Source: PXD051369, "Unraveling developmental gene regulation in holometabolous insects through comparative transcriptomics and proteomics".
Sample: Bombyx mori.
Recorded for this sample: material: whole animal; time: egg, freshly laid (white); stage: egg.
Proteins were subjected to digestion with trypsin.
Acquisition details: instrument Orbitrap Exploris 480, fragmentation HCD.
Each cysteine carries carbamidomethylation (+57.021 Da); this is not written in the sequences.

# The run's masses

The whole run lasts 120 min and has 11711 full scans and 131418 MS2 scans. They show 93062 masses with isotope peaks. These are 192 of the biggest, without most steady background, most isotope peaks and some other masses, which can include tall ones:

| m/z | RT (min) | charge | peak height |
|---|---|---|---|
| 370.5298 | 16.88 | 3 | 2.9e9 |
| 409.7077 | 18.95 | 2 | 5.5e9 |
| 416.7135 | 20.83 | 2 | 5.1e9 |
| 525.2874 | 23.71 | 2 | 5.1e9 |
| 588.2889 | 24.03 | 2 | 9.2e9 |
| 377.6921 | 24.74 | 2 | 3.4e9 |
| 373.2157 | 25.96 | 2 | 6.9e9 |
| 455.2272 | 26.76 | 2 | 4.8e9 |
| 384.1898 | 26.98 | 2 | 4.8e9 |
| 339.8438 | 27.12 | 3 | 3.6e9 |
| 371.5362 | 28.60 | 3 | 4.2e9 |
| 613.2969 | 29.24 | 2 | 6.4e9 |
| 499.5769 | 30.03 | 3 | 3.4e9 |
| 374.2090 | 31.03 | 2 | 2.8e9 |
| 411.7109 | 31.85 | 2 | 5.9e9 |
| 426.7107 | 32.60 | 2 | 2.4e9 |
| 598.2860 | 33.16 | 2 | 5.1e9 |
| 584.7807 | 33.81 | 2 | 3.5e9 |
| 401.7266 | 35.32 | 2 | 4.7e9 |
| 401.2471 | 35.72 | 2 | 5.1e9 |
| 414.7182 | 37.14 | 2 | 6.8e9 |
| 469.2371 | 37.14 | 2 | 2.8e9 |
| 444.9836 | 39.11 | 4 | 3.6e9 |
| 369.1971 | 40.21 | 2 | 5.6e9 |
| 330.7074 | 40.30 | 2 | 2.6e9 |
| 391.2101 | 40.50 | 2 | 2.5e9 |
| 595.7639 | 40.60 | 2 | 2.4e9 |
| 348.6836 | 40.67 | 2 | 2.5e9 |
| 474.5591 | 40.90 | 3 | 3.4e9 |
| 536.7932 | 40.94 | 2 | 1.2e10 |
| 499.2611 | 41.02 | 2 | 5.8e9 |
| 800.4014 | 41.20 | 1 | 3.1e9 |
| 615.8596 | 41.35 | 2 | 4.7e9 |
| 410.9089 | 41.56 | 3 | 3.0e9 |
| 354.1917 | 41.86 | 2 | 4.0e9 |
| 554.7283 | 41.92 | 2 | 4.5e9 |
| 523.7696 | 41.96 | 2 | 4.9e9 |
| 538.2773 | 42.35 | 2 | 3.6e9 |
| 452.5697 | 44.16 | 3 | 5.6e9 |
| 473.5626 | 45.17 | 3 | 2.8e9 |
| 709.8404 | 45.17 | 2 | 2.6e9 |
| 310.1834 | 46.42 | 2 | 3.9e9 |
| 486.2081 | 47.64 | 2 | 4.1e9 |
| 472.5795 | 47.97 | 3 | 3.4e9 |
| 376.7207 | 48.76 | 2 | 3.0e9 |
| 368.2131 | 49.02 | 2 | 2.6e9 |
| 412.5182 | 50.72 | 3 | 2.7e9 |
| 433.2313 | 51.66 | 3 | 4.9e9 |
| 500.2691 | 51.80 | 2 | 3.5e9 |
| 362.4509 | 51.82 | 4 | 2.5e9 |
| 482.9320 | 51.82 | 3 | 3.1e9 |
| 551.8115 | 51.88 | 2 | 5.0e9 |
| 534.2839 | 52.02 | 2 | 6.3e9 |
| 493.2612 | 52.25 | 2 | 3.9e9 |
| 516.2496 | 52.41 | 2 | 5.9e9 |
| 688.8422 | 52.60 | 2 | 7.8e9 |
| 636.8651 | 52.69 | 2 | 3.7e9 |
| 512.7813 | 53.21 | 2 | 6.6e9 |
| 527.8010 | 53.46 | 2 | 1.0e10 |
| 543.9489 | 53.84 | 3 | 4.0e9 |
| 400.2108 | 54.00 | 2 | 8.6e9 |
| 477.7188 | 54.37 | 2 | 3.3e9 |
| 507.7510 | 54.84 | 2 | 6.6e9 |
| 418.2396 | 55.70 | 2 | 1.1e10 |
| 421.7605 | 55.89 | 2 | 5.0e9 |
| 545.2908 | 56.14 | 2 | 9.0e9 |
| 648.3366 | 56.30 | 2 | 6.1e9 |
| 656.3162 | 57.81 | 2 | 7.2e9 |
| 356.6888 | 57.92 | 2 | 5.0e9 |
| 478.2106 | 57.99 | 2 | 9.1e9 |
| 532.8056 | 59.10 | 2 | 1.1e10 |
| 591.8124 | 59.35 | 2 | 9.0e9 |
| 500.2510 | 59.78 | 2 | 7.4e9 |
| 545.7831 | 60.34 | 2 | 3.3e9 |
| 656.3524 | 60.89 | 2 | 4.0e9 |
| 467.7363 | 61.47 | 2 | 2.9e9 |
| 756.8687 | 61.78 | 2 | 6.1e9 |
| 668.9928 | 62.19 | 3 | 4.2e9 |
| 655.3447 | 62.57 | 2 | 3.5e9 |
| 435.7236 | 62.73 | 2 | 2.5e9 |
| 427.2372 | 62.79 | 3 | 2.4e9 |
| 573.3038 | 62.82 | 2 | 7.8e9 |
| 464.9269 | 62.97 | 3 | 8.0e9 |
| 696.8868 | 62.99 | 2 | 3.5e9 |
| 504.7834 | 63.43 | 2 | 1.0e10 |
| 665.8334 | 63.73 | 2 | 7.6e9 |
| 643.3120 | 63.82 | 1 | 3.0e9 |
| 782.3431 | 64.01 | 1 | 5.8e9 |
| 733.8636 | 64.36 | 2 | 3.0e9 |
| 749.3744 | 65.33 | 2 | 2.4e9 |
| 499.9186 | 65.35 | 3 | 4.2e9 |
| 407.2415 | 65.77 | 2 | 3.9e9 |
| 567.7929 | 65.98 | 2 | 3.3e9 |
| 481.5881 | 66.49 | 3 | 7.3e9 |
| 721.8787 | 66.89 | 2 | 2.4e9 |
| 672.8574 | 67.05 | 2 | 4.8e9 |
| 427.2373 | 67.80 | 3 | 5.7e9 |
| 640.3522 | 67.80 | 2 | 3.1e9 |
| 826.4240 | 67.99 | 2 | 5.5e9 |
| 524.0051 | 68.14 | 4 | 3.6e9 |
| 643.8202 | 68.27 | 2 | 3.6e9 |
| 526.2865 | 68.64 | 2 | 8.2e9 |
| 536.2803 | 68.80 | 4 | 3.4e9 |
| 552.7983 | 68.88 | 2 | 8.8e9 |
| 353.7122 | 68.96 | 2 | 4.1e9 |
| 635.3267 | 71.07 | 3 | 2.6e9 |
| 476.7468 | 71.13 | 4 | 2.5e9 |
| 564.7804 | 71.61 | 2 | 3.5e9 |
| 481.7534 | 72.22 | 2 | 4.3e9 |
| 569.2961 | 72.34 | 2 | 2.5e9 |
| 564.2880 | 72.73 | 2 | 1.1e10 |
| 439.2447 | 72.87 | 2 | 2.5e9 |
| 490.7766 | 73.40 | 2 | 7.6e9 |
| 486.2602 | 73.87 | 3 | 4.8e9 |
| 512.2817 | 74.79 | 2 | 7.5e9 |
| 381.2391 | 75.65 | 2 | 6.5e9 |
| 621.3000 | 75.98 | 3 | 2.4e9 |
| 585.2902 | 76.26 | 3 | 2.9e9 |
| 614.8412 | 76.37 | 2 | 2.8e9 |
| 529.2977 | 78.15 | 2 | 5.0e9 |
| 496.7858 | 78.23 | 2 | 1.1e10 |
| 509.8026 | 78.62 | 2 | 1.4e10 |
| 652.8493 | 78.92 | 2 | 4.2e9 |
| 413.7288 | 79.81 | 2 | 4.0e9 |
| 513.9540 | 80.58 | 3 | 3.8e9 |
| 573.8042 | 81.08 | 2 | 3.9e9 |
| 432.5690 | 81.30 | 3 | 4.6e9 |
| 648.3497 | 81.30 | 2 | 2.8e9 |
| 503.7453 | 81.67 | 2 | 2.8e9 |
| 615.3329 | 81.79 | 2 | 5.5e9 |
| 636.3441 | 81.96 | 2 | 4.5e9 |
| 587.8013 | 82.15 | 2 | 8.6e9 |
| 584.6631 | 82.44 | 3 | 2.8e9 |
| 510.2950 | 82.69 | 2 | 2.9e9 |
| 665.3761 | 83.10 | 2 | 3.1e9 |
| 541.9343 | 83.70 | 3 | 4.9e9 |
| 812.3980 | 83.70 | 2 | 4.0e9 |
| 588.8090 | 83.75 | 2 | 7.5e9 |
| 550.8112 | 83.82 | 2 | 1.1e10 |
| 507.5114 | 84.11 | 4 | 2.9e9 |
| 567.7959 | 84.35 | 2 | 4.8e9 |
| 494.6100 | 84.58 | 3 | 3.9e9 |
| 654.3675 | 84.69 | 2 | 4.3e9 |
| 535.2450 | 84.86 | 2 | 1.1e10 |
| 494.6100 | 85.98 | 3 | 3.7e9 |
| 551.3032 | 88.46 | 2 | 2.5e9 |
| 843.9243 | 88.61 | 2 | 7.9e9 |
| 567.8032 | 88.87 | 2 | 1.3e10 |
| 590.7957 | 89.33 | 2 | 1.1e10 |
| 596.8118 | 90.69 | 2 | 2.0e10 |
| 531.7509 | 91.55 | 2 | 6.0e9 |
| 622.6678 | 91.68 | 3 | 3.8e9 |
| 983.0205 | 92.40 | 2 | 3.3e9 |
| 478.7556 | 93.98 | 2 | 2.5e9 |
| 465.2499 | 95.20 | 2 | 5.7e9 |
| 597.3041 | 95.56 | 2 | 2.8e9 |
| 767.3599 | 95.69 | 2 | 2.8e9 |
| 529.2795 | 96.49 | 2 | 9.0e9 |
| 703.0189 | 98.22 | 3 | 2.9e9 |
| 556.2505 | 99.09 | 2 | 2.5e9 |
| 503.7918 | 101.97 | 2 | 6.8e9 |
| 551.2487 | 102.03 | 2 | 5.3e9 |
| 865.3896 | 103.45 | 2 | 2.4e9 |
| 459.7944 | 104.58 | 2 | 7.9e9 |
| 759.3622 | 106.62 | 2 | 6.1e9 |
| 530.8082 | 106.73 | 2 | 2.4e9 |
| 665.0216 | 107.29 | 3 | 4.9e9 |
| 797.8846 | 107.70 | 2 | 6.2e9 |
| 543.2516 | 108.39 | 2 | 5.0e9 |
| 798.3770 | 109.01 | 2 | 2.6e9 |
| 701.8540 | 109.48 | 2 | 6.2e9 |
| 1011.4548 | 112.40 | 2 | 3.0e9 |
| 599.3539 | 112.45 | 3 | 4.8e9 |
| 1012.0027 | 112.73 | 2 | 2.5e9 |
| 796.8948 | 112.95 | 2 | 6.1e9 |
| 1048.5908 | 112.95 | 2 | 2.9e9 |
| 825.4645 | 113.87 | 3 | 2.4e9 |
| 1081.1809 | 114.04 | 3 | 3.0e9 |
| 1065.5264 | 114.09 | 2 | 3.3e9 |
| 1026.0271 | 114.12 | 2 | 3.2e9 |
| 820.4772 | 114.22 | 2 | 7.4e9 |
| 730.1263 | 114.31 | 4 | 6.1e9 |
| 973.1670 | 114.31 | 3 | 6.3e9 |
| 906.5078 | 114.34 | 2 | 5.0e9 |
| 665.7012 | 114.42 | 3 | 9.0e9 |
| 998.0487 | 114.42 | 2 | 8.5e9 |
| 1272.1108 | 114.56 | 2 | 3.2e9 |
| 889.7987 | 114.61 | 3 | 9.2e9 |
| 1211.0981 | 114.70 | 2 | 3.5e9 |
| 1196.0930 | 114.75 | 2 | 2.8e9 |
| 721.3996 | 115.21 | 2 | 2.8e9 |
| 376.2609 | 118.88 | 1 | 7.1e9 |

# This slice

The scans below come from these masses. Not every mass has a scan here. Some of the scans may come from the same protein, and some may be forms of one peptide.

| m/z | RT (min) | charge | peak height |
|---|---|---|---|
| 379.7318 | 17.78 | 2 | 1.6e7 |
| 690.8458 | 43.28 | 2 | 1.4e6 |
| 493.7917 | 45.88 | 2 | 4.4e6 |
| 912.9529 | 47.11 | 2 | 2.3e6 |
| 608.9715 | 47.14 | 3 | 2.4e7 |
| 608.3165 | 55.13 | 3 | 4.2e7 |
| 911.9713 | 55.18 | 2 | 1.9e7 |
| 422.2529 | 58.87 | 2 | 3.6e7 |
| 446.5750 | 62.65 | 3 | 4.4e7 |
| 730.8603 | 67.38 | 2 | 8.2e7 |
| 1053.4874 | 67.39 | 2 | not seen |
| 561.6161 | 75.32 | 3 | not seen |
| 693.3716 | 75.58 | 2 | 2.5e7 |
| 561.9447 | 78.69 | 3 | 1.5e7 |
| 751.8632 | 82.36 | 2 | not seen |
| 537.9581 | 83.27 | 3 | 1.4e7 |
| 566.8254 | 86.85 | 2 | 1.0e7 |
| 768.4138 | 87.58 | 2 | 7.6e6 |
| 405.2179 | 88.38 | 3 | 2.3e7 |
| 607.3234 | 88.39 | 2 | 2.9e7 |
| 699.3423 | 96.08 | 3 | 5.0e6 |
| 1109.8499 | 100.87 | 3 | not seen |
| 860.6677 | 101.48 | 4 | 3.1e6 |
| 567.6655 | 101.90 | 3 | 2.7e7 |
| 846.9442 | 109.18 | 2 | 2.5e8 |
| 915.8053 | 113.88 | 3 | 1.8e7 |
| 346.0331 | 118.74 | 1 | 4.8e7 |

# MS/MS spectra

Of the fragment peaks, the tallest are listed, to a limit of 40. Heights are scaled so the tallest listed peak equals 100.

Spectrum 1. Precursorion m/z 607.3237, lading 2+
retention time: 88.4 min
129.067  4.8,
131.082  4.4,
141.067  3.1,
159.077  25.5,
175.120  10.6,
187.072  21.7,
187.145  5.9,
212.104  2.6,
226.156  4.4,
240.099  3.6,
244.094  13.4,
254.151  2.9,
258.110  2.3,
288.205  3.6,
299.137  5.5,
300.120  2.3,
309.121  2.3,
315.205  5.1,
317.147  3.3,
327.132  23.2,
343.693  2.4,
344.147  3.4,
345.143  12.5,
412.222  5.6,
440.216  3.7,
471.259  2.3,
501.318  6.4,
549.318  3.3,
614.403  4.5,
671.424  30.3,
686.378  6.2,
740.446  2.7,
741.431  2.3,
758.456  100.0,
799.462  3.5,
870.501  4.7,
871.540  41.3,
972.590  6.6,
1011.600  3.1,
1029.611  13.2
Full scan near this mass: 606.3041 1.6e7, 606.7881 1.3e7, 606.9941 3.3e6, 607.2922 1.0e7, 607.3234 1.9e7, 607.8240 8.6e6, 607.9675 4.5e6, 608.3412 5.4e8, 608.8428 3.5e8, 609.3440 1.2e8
Assignment: DDIALHLNFR - 90%
Matched peaks:
y(1)	175.120
y(5)++	343.693
b(3)	344.147
y(4)	549.318
y(5)	686.378
y(6)	799.462
y(7)	870.501

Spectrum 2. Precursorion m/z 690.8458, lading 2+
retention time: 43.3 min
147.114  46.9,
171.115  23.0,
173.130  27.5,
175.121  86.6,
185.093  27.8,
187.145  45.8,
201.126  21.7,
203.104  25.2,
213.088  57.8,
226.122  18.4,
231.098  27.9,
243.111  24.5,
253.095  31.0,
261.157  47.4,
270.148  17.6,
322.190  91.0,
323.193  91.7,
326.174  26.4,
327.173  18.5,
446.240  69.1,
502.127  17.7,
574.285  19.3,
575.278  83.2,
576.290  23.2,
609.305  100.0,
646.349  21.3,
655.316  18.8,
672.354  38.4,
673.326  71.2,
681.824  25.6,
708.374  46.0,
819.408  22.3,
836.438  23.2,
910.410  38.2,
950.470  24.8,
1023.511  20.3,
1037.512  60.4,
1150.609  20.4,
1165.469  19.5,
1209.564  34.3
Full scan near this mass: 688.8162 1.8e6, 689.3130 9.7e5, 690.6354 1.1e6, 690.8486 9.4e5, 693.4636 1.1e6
Assignment: ETLSNQVYGQNK - 99%
Matched peaks:
y(1)	147.114
LS-CO internal	173.130
LS internal	201.126
a(2)	203.104
b(2)-H2O	213.088
b(2)	231.098
NQ internal	243.111
y(2)	261.157
b(3)-H2O	326.174
y(4)	446.240
y(5)	609.305
b(6)-H2O	655.316
b(6)	673.326
y(6)	708.374
y(7)-NH3	819.408
y(7)	836.438
y(8)	950.470
y(9)	1037.512
y(10)	1150.609

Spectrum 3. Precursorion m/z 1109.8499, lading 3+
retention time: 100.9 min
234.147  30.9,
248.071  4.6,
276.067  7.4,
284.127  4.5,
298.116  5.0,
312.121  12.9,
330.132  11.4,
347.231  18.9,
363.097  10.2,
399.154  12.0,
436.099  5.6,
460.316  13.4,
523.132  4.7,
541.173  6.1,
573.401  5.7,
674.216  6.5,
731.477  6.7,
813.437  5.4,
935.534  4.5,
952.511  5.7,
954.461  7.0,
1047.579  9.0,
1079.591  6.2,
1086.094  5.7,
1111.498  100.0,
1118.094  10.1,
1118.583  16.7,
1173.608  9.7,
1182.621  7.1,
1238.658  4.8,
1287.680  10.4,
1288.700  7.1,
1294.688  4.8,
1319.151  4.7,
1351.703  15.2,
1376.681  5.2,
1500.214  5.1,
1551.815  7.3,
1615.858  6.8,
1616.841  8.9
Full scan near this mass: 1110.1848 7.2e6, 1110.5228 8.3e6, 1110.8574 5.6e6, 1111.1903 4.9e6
Assignment: EAESCDCLQGFQLTHSLGGGTGSGM(ox)GTLLLSK - 45% / EAESCDCLQGFQLTHSLGGGTGSGM(ox)GTLLISK - 45%
I/L variants: identical fragment masses.
Matched peaks for the first candidate:
y(2)	234.147
SC internal	248.071
CD internal	276.067
b(3)-H2O	312.121
b(3)	330.132
y(3)	347.231
SCD internal	363.097
b(4)-H2O	399.154
CDC internal	436.099
y(4)	460.316
SCDC internal	523.132
y(5)	573.401
b(6)-H2O	674.216
y(7)	731.477
y(9)	935.534
y(11)	1079.591
y(23)++	1118.094
y(24)-NH3++	1173.608
y(25)++	1238.658
y(14)	1294.688
y(15)	1351.703
y(17)	1551.815

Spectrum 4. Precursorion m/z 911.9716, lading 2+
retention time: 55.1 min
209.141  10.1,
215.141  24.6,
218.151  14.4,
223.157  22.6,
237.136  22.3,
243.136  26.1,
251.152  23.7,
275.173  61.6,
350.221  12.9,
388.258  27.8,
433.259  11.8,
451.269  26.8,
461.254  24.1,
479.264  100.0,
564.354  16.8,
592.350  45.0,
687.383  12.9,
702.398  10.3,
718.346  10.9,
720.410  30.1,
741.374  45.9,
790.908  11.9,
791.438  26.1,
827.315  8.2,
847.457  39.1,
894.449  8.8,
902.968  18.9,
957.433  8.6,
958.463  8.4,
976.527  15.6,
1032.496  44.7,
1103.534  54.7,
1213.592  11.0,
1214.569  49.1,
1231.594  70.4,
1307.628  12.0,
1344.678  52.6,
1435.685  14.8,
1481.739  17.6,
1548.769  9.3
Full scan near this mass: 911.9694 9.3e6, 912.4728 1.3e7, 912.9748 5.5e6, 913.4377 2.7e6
Assignment: EIVHLQAGQCGNQIGAK - 50% / EIVHIQAGQCGNQIGAK - 50%
I/L variants: identical fragment masses.
Matched peaks for the first candidate:
VH-CO internal	209.141
a(2)	215.141
y(2)	218.151
HL-CO internal	223.157
VH internal	237.136
b(2)	243.136
HL internal	251.152
y(3)	275.173
IVH internal	350.221
y(4)	388.258
a(4)	451.269
b(4)-H2O	461.254
b(4)	479.264
a(5)	564.354
b(5)	592.350
y(7)	687.383
b(6)-H2O	702.398
b(13)++	718.346
b(6)	720.410
y(14)++	741.374
y(15)++	790.908
y(16)++	847.457
precursor-H2O++	902.968
b(9)	976.527
y(10)	1032.496
y(11)	1103.534
y(12)-NH3	1214.569
y(12)	1231.594
b(12)	1307.628
y(13)	1344.678
b(13)	1435.685
y(14)	1481.739
b(14)	1548.769

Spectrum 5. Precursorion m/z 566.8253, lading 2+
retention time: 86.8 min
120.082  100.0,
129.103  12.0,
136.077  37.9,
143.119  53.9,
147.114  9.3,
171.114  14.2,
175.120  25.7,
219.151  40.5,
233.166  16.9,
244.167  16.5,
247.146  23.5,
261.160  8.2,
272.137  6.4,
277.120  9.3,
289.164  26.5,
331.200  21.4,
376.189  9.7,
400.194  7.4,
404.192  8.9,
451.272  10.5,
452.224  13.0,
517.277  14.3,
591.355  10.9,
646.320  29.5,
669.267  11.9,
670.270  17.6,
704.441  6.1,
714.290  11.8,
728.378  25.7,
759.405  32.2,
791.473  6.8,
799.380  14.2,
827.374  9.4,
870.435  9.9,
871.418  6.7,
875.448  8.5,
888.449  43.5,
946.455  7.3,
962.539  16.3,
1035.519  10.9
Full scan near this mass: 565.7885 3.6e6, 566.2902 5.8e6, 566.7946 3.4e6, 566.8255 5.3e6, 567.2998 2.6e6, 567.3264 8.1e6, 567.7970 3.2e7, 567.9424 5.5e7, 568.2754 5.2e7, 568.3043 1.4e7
Assignment: GLGNSLFISPK - 99%
Matched peaks:
F immonium	120.082
y(1)-H2O	129.103
a(2)	143.119
y(1)	147.114
b(2)	171.114
y(2)	244.167
y(3)	331.200
y(5)	591.355
y(6)	704.441
y(7)	791.473
y(9)	962.539
Another precursor seems to contribute: VFEIEIDGGR/2 at m/z 567.80, with y(1) 175.120, b(2) 247.146, y(3) 289.164, b(3) 376.189, y(4) 404.192, y(5) 517.277, y(6) 646.320, y(7) 759.405, y(8) 888.449, y(9) 1035.519

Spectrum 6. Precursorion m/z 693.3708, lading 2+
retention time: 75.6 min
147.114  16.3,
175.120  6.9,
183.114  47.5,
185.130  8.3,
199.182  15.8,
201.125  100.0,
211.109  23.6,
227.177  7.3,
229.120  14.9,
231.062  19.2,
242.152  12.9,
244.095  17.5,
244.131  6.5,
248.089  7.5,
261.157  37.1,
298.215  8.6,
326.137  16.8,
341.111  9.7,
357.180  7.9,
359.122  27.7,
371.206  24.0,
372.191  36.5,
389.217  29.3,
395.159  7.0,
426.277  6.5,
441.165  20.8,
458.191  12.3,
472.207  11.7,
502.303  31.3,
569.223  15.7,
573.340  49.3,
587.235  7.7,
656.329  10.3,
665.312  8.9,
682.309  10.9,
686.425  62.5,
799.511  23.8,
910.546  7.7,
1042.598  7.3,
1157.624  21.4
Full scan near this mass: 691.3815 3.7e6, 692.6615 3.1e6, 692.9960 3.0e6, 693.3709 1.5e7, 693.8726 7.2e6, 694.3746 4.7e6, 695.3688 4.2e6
Assignment: EVDDQILAIQNK - 99%
Matched peaks:
y(1)	147.114
LA internal	185.130
IL-CO internal	199.182
a(2)	201.125
b(2)-H2O	211.109
IL internal	227.177
b(2)	229.120
DD internal	231.062
QI internal	242.152
DQ internal	244.095
y(2)-NH3	244.131
y(2)	261.157
ILA internal	298.215
b(3)-H2O	326.137
DQI internal	357.180
DDQ internal	359.122
y(3)-H2O	371.206
y(3)-NH3	372.191
y(3)	389.217
QILA internal	426.277
b(4)-H2O	441.165
VDDQ internal	458.191
DDQI internal	472.207
y(4)	502.303
b(5)-H2O	569.223
y(5)	573.340
b(5)	587.235
b(6)-H2O	682.309
y(6)	686.425
y(7)	799.511
y(8)-NH3	910.546
y(9)	1042.598
y(10)	1157.624

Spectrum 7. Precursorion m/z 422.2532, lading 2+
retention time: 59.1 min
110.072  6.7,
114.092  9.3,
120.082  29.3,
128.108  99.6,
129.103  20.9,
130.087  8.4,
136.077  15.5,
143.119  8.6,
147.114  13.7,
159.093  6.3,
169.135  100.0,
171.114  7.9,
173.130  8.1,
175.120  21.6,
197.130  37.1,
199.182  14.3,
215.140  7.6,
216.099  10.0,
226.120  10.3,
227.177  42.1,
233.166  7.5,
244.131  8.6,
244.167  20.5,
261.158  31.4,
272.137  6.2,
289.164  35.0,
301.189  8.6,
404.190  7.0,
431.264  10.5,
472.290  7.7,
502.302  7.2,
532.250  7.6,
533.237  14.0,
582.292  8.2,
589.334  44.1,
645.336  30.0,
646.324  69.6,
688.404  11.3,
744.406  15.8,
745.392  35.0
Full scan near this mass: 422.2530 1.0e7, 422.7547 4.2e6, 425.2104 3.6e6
Assignment: LIDQINK - 50% / LLDLQNK - 40%
More than one peptide fits the precursor and some of the fragments.
Matched peaks for the first candidate:
y(1)-H2O	129.103
y(1)-NH3	130.087
y(1)	147.114
a(2)	199.182
b(2)	227.177
y(2)-NH3	244.131
y(2)	261.158
y(4)	502.302

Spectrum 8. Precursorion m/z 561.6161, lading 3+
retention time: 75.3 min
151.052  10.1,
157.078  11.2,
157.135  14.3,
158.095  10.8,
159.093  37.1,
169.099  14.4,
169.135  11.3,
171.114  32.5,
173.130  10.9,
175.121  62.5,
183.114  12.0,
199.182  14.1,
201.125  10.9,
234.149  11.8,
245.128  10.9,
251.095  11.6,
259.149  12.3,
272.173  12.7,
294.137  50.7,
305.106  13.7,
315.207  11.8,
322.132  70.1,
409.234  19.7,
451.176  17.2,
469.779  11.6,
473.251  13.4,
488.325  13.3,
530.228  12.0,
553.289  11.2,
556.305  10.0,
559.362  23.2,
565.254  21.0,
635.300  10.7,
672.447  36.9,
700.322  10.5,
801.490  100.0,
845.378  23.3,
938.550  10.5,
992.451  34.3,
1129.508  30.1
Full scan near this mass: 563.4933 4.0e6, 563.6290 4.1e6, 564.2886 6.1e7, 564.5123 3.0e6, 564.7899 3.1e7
Assignment: VALNGVHFCEFPHR - 99%
Matched peaks:
y(1)-NH3	158.095
b(2)	171.114
y(1)	175.121
y(3)	409.234
y(4)	556.305
y(8)++	565.254
y(11)++	700.322
y(6)	845.378
y(7)	992.451
y(8)	1129.508

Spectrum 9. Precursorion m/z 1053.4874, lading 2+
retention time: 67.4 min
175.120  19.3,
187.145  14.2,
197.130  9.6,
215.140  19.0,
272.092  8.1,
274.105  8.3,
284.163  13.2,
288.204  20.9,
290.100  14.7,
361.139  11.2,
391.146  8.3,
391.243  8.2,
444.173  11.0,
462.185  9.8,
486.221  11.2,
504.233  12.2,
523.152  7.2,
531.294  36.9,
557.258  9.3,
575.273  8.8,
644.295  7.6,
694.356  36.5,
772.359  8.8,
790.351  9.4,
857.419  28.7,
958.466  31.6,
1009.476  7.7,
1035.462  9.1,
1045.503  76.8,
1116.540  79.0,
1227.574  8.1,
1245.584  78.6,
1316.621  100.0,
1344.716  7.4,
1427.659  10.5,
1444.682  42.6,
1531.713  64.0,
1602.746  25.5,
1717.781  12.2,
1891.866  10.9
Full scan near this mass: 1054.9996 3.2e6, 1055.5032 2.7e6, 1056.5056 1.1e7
Assignment: LTSSDASQAEASTYYGGELR - 99%
Matched peaks:
y(1)	175.120
a(2)	187.145
b(2)-H2O	197.130
b(2)	215.140
SSD-H2O internal	272.092
SDA internal	274.105
b(3)-H2O	284.163
y(2)	288.204
SSD internal	290.100
SSDA internal	361.139
TSSD internal	391.146
b(5)-H2O	486.221
b(5)	504.233
y(5)	531.294
b(6)-H2O	557.258
b(6)	575.273
b(7)-H2O	644.295
y(6)	694.356
b(8)-H2O	772.359
y(7)	857.419
y(8)	958.466
y(9)	1045.503
y(10)	1116.540
y(11)-H2O	1227.574
y(11)	1245.584
y(12)	1316.621
y(13)-NH3	1427.659
y(13)	1444.682
y(14)	1531.713
y(15)	1602.746
y(16)	1717.781

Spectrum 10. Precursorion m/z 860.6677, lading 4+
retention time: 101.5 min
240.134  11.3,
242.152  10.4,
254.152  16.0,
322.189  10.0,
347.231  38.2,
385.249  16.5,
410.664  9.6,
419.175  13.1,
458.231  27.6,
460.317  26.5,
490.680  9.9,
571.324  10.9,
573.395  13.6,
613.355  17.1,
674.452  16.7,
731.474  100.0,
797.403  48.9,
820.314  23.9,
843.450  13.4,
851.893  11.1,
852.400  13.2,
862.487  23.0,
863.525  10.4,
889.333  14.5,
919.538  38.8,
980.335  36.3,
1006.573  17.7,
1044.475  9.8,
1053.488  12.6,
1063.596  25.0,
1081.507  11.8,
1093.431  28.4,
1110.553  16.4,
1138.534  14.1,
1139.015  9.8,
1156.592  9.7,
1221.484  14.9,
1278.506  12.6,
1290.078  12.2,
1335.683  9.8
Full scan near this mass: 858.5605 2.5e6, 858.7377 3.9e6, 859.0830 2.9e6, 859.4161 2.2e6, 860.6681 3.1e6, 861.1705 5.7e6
Assignment: KEAESCDCLQGFQLTHSLGGGTGSGMGTLLLSK - 50% / KEAESCDCLQGFQLTHSLGGGTGSGMGTLLISK - 50%
I/L variants: identical fragment masses.
Matched peaks for the first candidate:
b(2)-H2O	240.134
LQ internal	242.152
y(3)	347.231
GTLL internal	385.249
b(7)++	410.664
b(4)	458.231
y(4)	460.317
b(8)++	490.680
y(5)	573.395
y(6)	674.452
y(7)	731.474
b(7)	820.314
y(9)	919.538
b(8)	980.335
y(10)	1006.573
b(18)-NH3++	1044.475
y(11)	1063.596
b(19)++	1081.507
b(9)	1093.431
b(21)++	1138.534
b(10)	1221.484
b(11)	1278.506
y(15)	1335.683

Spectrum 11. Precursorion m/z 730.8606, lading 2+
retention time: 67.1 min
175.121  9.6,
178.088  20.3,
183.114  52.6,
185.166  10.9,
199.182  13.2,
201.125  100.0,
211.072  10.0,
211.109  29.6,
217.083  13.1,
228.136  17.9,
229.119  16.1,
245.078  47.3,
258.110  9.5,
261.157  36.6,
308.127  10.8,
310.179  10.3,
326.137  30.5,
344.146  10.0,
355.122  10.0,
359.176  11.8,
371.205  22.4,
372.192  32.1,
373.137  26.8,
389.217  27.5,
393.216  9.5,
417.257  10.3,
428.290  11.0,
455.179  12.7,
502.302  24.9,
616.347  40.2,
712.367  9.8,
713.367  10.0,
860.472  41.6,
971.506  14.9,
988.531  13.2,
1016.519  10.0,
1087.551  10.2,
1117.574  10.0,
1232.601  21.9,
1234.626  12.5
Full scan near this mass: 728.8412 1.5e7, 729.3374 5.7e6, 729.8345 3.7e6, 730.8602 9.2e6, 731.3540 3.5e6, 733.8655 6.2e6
Assignment: EVDEQMLNIQNK - 99%
Matched peaks:
a(2)	201.125
b(2)-H2O	211.109
DE-CO internal	217.083
LN internal	228.136
b(2)	229.119
DE internal	245.078
EQ internal	258.110
y(2)	261.157
b(3)-H2O	326.137
b(3)	344.146
MLN internal	359.176
y(3)-H2O	371.205
y(3)-NH3	372.192
DEQ internal	373.137
y(3)	389.217
b(4)-H2O	455.179
y(4)	502.302
y(5)	616.347
y(7)	860.472
y(8)-NH3	971.506
y(8)	988.531
y(9)	1117.574
y(10)	1232.601

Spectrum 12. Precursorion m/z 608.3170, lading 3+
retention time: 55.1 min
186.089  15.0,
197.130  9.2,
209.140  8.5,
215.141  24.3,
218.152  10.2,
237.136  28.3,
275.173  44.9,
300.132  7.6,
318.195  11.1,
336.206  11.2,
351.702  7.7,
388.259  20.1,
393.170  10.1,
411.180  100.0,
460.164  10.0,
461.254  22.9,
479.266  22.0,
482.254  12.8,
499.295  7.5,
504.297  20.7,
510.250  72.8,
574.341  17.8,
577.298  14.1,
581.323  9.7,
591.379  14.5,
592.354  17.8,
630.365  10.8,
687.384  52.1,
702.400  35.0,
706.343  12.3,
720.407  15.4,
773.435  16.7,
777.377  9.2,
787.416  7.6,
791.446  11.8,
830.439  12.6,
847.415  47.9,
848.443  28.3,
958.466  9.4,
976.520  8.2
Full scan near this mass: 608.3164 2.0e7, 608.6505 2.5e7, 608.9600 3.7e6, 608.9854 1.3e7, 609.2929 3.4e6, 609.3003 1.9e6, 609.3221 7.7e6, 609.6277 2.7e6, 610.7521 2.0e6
Assignment: EIVHLQAGQCGNQIGAK - 50% / EIVHIQAGQCGNQIGAK - 50%
I/L variants: identical fragment masses.
Matched peaks for the first candidate:
GQ internal	186.089
VH-CO internal	209.140
a(2)	215.141
y(2)	218.152
VH internal	237.136
y(3)	275.173
GNQ internal	300.132
b(6)-H2O++	351.702
y(4)	388.259
QCGN internal	460.164
b(4)-H2O	461.254
b(4)	479.266
y(5)-NH3	499.295
b(5)-H2O	574.341
b(5)	592.354
y(6)	630.365
y(7)	687.384
b(6)-H2O	702.400
b(6)	720.407
b(7)-H2O	773.435
b(7)	791.446
y(8)	847.415
b(9)	976.520
Another precursor seems to contribute: RYALPEGCTAESVESR/3 at m/z 608.96, with b(4) 504.297, y(5) 577.298, y(6) 706.343, y(7) 777.377, b(7) 787.416

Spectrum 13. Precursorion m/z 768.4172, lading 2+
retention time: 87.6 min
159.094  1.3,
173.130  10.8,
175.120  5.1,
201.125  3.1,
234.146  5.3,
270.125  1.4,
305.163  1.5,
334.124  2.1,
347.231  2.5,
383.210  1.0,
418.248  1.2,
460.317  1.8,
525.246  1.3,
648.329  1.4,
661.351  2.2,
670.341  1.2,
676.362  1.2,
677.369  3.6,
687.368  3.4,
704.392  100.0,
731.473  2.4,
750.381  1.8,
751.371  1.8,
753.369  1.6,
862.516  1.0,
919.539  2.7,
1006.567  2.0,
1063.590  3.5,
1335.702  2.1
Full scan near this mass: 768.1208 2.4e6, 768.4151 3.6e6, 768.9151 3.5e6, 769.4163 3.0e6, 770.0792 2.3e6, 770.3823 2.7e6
Assignment: SLGGGTGSGMGTLLISK - 70% / SLGGGTGSGMGTLLLSK - 20%
I/L variants: identical fragment masses.
Matched peaks for the first candidate:
a(2)	173.130
b(2)	201.125
y(2)	234.146
y(3)	347.231
y(4)	460.317
y(7)	731.473
y(8)	862.516
y(9)	919.539
y(10)	1006.567
y(11)	1063.590
y(15)	1335.702

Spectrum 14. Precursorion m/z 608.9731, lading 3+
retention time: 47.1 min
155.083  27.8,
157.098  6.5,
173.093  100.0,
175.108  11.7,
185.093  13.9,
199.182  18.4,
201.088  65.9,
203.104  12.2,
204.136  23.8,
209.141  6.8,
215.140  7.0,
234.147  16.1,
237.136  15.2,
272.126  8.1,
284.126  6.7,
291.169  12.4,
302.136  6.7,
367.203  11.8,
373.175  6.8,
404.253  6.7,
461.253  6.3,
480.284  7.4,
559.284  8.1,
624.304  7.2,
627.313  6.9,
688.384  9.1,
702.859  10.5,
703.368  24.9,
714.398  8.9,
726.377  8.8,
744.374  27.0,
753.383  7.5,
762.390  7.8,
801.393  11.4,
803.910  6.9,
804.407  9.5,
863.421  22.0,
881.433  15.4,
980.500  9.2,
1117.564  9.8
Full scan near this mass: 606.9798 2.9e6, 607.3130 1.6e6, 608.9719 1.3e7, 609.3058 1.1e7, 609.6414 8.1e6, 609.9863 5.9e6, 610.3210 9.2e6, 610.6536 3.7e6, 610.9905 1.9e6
Assignment: EIVHVQAGQCGNQIGSK - 90%
Matched peaks:
a(2)	215.140
y(2)	234.147
y(3)	291.169
y(4)	404.253
b(4)-H2O	461.253
y(12)++	624.304
b(6)-H2O	688.384
y(7)	703.368
y(8)	863.421

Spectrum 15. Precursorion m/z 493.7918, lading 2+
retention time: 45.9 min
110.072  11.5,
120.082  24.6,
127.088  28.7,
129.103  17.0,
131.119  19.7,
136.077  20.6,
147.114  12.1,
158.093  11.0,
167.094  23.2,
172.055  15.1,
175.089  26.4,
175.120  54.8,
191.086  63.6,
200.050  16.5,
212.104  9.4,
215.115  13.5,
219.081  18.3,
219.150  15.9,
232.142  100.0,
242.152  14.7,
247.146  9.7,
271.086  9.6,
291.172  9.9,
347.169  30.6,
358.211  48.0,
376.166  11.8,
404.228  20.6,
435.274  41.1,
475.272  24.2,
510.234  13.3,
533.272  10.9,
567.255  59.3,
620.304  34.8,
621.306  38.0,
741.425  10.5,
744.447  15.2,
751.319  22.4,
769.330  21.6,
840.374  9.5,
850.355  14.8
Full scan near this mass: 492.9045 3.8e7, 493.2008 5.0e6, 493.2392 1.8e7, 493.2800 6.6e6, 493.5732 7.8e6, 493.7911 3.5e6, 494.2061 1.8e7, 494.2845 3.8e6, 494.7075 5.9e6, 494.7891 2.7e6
Assignment: none found

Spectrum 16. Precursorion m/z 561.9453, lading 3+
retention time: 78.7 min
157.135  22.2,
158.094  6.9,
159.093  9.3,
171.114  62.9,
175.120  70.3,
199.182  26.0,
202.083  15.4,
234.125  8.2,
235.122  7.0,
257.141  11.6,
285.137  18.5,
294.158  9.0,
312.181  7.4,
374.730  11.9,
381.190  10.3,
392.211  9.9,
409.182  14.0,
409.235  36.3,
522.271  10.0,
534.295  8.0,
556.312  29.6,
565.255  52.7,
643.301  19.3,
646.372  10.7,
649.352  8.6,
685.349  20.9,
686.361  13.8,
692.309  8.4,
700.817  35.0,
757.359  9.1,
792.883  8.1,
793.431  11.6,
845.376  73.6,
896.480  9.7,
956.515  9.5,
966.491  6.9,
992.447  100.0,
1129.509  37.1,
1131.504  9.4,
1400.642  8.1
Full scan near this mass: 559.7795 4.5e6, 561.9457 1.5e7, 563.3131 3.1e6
Against scan 8, the neutral mass is about 0.99 Da heavier. Recurring here: that scan's b(2), y(1), y(3), y(4), y(6), y(7), y(8) and y(8)++. Moved by the same mass, divided by the ion's charge: that scan's y(11)++ to 700.817.
Assignment: VALN(deam)GVHFCEFPHR - 99%
Matched peaks:
y(1)-NH3	158.094
b(2)	171.114
y(1)	175.120
PH internal	235.122
HF-CO internal	257.141
HF internal	285.137
GVH internal	294.158
y(2)	312.181
y(3)-NH3	392.211
y(3)	409.235
y(4)	556.312
y(8)++	565.255
y(10)++	643.301
y(5)	685.349
y(11)-NH3++	692.309
y(11)++	700.817
y(12)++	757.359
y(13)++	792.883
y(6)	845.376
y(7)	992.447
y(8)	1129.509
y(11)	1400.642

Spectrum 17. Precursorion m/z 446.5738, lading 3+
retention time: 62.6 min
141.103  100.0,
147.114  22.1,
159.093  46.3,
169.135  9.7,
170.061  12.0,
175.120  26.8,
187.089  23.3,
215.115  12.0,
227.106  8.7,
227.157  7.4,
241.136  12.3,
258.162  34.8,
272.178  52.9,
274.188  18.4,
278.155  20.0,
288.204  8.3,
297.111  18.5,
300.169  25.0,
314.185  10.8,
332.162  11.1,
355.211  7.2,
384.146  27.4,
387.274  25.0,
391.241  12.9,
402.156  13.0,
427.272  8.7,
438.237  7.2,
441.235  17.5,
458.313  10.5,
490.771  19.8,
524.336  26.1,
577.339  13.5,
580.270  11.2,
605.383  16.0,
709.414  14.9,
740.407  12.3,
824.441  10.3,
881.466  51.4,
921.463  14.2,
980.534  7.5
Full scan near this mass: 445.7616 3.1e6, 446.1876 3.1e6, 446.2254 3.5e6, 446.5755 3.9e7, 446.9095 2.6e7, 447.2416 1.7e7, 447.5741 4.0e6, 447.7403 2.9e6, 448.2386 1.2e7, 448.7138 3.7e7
Assignment: not identified

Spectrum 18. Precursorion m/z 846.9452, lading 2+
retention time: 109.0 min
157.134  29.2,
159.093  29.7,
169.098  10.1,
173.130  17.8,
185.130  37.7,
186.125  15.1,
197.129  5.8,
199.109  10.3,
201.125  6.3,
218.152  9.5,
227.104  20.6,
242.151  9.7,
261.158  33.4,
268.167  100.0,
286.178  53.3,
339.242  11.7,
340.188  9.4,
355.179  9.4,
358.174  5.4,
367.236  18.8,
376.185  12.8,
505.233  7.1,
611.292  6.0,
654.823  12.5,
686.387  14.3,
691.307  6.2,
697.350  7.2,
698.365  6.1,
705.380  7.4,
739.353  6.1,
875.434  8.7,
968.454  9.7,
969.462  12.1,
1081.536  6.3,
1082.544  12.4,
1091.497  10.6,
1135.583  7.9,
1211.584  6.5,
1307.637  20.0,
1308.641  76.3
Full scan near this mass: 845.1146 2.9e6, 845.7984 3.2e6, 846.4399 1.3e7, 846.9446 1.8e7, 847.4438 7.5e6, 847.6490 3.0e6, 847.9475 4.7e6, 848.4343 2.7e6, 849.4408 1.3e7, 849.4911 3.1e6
Assignment: ALTVPELTLQM(ox)FDAK - 90%
Matched peaks:
a(2)	157.134
b(2)	185.130
y(2)-NH3	201.125
y(2)	218.152
b(3)-H2O	268.167
b(3)	286.178
b(4)-H2O	367.236
y(11)++	654.823
y(8)	969.462
y(9)	1082.544
y(10)	1211.584
y(11)	1308.641

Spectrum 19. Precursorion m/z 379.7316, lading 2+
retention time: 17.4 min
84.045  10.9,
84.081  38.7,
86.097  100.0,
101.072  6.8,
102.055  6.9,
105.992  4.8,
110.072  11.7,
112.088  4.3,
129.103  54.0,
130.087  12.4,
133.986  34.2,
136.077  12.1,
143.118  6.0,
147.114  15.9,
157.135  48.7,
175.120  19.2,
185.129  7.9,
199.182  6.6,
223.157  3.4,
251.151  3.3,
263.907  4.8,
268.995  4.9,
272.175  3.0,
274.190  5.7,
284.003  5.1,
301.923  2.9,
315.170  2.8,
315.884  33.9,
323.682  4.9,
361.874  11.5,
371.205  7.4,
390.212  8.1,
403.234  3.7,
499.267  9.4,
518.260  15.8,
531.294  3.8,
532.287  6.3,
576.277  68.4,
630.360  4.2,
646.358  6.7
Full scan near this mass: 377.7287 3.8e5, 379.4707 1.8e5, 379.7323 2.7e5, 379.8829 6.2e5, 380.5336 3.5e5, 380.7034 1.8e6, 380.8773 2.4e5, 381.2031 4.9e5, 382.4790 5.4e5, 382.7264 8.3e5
Assignment: AGKNQLK - 40%
Matched peaks:
Q-NH3 immonium	84.045
K-NH3 immonium	84.081
L/I immonium	86.097
a(2)	101.072
y(1)-H2O	129.103
y(1)-NH3	130.087
y(1)	147.114
b(4)	371.205
b(5)	499.267

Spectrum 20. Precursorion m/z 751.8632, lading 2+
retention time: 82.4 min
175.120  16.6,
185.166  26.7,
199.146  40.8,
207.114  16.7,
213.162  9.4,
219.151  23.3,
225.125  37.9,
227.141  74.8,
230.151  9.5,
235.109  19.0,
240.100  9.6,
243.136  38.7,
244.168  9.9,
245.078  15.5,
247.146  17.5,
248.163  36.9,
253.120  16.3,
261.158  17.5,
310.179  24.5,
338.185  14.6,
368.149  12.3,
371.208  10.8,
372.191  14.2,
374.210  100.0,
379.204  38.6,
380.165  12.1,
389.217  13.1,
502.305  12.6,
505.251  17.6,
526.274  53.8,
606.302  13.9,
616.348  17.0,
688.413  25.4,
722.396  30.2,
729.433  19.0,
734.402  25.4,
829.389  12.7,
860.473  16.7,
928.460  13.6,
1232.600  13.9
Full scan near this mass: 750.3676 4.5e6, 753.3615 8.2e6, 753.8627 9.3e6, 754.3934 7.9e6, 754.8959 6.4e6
Relative to scan 11, the neutral mass is about 42.01 Da heavier. Shared peaks include that scan's y(2), y(3), y(4), y(5), y(7) and y(10).
Assignment: (ac)-EVDEQMLNIQNK - 60%
Matched peaks:
a(2)	243.136
b(2)-H2O	253.120
y(2)	261.158
b(3)-H2O	368.149
y(3)-H2O	371.208
y(3)-NH3	372.191
y(3)	389.217
y(4)	502.305
y(5)	616.348
y(6)	729.433
y(7)	860.473
y(10)	1232.600

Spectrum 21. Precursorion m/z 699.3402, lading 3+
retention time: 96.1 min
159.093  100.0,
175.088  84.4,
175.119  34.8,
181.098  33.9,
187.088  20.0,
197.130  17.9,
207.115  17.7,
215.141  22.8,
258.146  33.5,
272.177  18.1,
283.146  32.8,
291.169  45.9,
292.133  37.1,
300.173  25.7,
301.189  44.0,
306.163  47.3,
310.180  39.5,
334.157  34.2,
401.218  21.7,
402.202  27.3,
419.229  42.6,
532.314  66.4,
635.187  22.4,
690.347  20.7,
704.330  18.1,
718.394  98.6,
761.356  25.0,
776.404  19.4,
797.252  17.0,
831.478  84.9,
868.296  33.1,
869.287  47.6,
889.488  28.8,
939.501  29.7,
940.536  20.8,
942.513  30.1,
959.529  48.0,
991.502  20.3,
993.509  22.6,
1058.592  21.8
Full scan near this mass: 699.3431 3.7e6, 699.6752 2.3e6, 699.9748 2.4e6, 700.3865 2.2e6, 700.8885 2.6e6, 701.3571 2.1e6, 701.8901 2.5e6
Assignment: FWEIISDEHGVDTTGVYK - 60%
Matched peaks:
W immonium	159.093
a(2)	306.163
y(2)	310.180
b(2)	334.157
y(13)++	704.330
b(6)	776.404

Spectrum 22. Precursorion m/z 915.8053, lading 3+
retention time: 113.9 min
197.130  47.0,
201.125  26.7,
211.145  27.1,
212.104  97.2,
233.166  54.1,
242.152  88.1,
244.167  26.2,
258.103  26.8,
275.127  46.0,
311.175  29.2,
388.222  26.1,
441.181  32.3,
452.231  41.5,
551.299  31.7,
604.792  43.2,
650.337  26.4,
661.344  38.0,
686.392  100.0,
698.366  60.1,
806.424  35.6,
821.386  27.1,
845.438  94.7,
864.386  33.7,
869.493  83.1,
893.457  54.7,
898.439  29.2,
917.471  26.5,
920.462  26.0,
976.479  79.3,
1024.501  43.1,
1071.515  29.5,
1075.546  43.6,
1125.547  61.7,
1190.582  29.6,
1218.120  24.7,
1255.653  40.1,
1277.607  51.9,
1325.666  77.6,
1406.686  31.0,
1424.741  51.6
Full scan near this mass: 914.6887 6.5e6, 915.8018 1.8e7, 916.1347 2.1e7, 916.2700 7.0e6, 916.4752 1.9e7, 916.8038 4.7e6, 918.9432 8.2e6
Assignment: VPNPTYGDLNHLVSLTMSGVTTCLR - 90%
Matched peaks:
b(2)	197.130
b(3)	311.175
b(11)++	604.792
y(5)	650.337
y(7)	806.424
y(8)	893.457
y(9)	1024.501
b(10)	1071.515
y(10)	1125.547
b(11)-H2O	1190.582
y(22)++	1218.120
y(12)	1325.666
y(13)	1424.741

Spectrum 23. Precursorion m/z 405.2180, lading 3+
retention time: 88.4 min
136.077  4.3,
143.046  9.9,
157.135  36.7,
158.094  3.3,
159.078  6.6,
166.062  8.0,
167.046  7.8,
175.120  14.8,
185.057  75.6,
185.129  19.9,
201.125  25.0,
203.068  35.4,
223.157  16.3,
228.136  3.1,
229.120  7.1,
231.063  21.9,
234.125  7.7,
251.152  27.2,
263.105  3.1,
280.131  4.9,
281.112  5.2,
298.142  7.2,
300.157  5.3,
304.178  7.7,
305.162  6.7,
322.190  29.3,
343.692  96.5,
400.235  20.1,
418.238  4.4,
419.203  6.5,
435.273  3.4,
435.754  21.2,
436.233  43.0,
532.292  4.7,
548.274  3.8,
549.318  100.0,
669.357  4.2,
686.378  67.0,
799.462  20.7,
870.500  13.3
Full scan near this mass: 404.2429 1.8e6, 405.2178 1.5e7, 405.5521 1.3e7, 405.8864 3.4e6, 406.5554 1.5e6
The same neutral mass as scan 1, in a different charge state and at about the same time. Shared peaks include that scan's y(1), y(4), y(5), y(5)++, y(6) and y(7).
Assignment: DDIALHLNFR - 99%
Matched peaks:
IA-CO internal	157.135
y(1)-NH3	158.094
y(1)	175.120
IA internal	185.129
DI-CO internal	201.125
a(2)	203.068
LH-CO internal	223.157
LN internal	228.136
DI internal	229.120
b(2)	231.063
LH internal	251.152
DIA internal	300.157
y(2)-H2O	304.178
y(2)-NH3	305.162
y(2)	322.190
y(5)++	343.692
y(6)++	400.235
y(3)-NH3	419.203
IALH internal	435.273
y(7)++	435.754
y(3)	436.233
y(4)-NH3	532.292
y(4)	549.318
y(5)-NH3	669.357
y(5)	686.378
y(6)	799.462
y(7)	870.500

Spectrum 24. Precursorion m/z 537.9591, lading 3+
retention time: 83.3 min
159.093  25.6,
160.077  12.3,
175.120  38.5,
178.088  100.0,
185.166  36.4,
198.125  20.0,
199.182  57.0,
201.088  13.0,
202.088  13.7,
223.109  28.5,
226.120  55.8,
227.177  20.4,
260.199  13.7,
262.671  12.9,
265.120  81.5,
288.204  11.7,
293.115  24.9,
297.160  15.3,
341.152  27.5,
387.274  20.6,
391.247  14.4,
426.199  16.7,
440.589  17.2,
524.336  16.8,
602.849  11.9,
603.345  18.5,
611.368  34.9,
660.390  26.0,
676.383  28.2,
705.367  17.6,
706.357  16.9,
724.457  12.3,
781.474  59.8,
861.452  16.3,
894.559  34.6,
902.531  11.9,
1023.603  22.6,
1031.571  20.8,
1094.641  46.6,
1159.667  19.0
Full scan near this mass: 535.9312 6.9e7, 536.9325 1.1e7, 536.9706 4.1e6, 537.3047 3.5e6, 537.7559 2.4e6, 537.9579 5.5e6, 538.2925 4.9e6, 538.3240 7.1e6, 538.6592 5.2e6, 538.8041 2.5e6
Assignment: YEPQAELGLSHVLR - 99%
Matched peaks:
y(1)	175.120
PQ-CO internal	198.125
AE internal	201.088
PQ internal	226.120
y(4)++	262.671
a(2)	265.120
y(2)	288.204
b(2)	293.115
PQA internal	297.160
y(3)	387.274
EPQA internal	426.199
y(12)+++	440.589
y(4)	524.336
y(11)-H2O++	602.849
y(11)-NH3++	603.345
y(5)	611.368
y(6)	724.457
y(7)	781.474
y(8)	894.559
y(9)	1023.603
y(10)	1094.641

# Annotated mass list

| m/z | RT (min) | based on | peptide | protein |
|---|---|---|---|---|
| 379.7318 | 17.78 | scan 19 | AGKNQLK (only a guess) | Ubiquinol-cytochrome c reductase core protein II (Q2F640), if the peptide is right |
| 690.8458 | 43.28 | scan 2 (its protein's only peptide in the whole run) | ETLSNQVYGQNK | Uncharacterized protein (A0A8R2C967) (rests on one peptide) |
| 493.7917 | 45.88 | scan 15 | unknown | - |
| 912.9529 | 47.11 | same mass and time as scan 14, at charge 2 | EIVHVQAGQCGNQIGSK | a variant or close relative of bmtub2 |
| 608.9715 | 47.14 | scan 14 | EIVHVQAGQCGNQIGSK | a variant or close relative of bmtub2 |
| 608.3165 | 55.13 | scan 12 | EIVHLQAGQCGNQIGAK (I or L uncertain) | bmtub2 |
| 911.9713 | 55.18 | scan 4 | EIVHLQAGQCGNQIGAK (I or L uncertain) | bmtub2 |
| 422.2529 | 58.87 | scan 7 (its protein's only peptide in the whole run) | LIDQINK (uncertain) | Uncharacterized protein (A0A8R2LXE6), if the peptide is right (rests on one peptide) |
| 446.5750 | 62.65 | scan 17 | unknown | - |
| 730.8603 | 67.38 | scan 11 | EVDEQMLNIQNK | bmtub2 |
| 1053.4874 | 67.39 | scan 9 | LTSSDASQAEASTYYGGELR | Ubiquinol-cytochrome c reductase core protein II (Q2F640) |
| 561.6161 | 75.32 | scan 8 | VALNGVHFCEFPHR | Galectin (A0A8R2M687) |
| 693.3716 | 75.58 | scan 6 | EVDDQILAIQNK | a variant or close relative of bmtub2 |
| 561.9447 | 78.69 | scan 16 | VALN(deam)GVHFCEFPHR | Galectin (A0A8R2M687) |
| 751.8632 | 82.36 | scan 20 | (ac)-EVDEQMLNIQNK (uncertain) | bmtub2, if the peptide is right |
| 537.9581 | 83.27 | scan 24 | YEPQAELGLSHVLR | Ubiquinol-cytochrome c reductase core protein II (Q2F640) |
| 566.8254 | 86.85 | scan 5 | GLGNSLFISPK | Ubiquinol-cytochrome c reductase core protein II (Q2F640) |
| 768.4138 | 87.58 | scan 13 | SLGGGTGSGMGTLLISK (I or L uncertain) | bmtub2 |
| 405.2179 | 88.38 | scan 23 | DDIALHLNFR | Galectin (A0A8R2M687) |
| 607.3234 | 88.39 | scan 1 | DDIALHLNFR | Galectin (A0A8R2M687) |
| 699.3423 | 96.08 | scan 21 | FWEIISDEHGVDTTGVYK (uncertain) | a variant or close relative of bmtub2, if the peptide is right |
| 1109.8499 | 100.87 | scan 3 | EAESCDCLQGFQLTHSLGGGTGSGM(ox)GTLLLSK (I or L uncertain) | bmtub2 |
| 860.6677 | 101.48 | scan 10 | KEAESCDCLQGFQLTHSLGGGTGSGMGTLLLSK (I or L uncertain) | bmtub2 |
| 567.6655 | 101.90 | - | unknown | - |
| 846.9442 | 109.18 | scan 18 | ALTVPELTLQM(ox)FDAK | a variant or close relative of bmtub2 |
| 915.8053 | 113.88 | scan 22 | VPNPTYGDLNHLVSLTMSGVTTCLR | a variant or close relative of bmtub2 |
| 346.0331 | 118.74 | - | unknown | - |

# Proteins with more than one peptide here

- Scans 1, 8, 16 and 23: 2 peptides of Galectin (A0A8R2M687). These scans cover residues 54-63 and 110-123 of its 262 residues.
- Scans 3, 4, 6, 10, 11, 12, 13, 14, 18 and 22: 9 peptides of Tubulin beta chain (bmtub2, Q8T8B2) or of its close relatives. Scans 20 and 21 may belong here too.
- Scans 5, 9 and 24: 3 peptides of Ubiquinol-cytochrome c reductase core protein II (100127121, Q2F640). These scans cover residues 65-78, 177-187 and 231-250 of its 437 residues. Scan 19 may belong here too.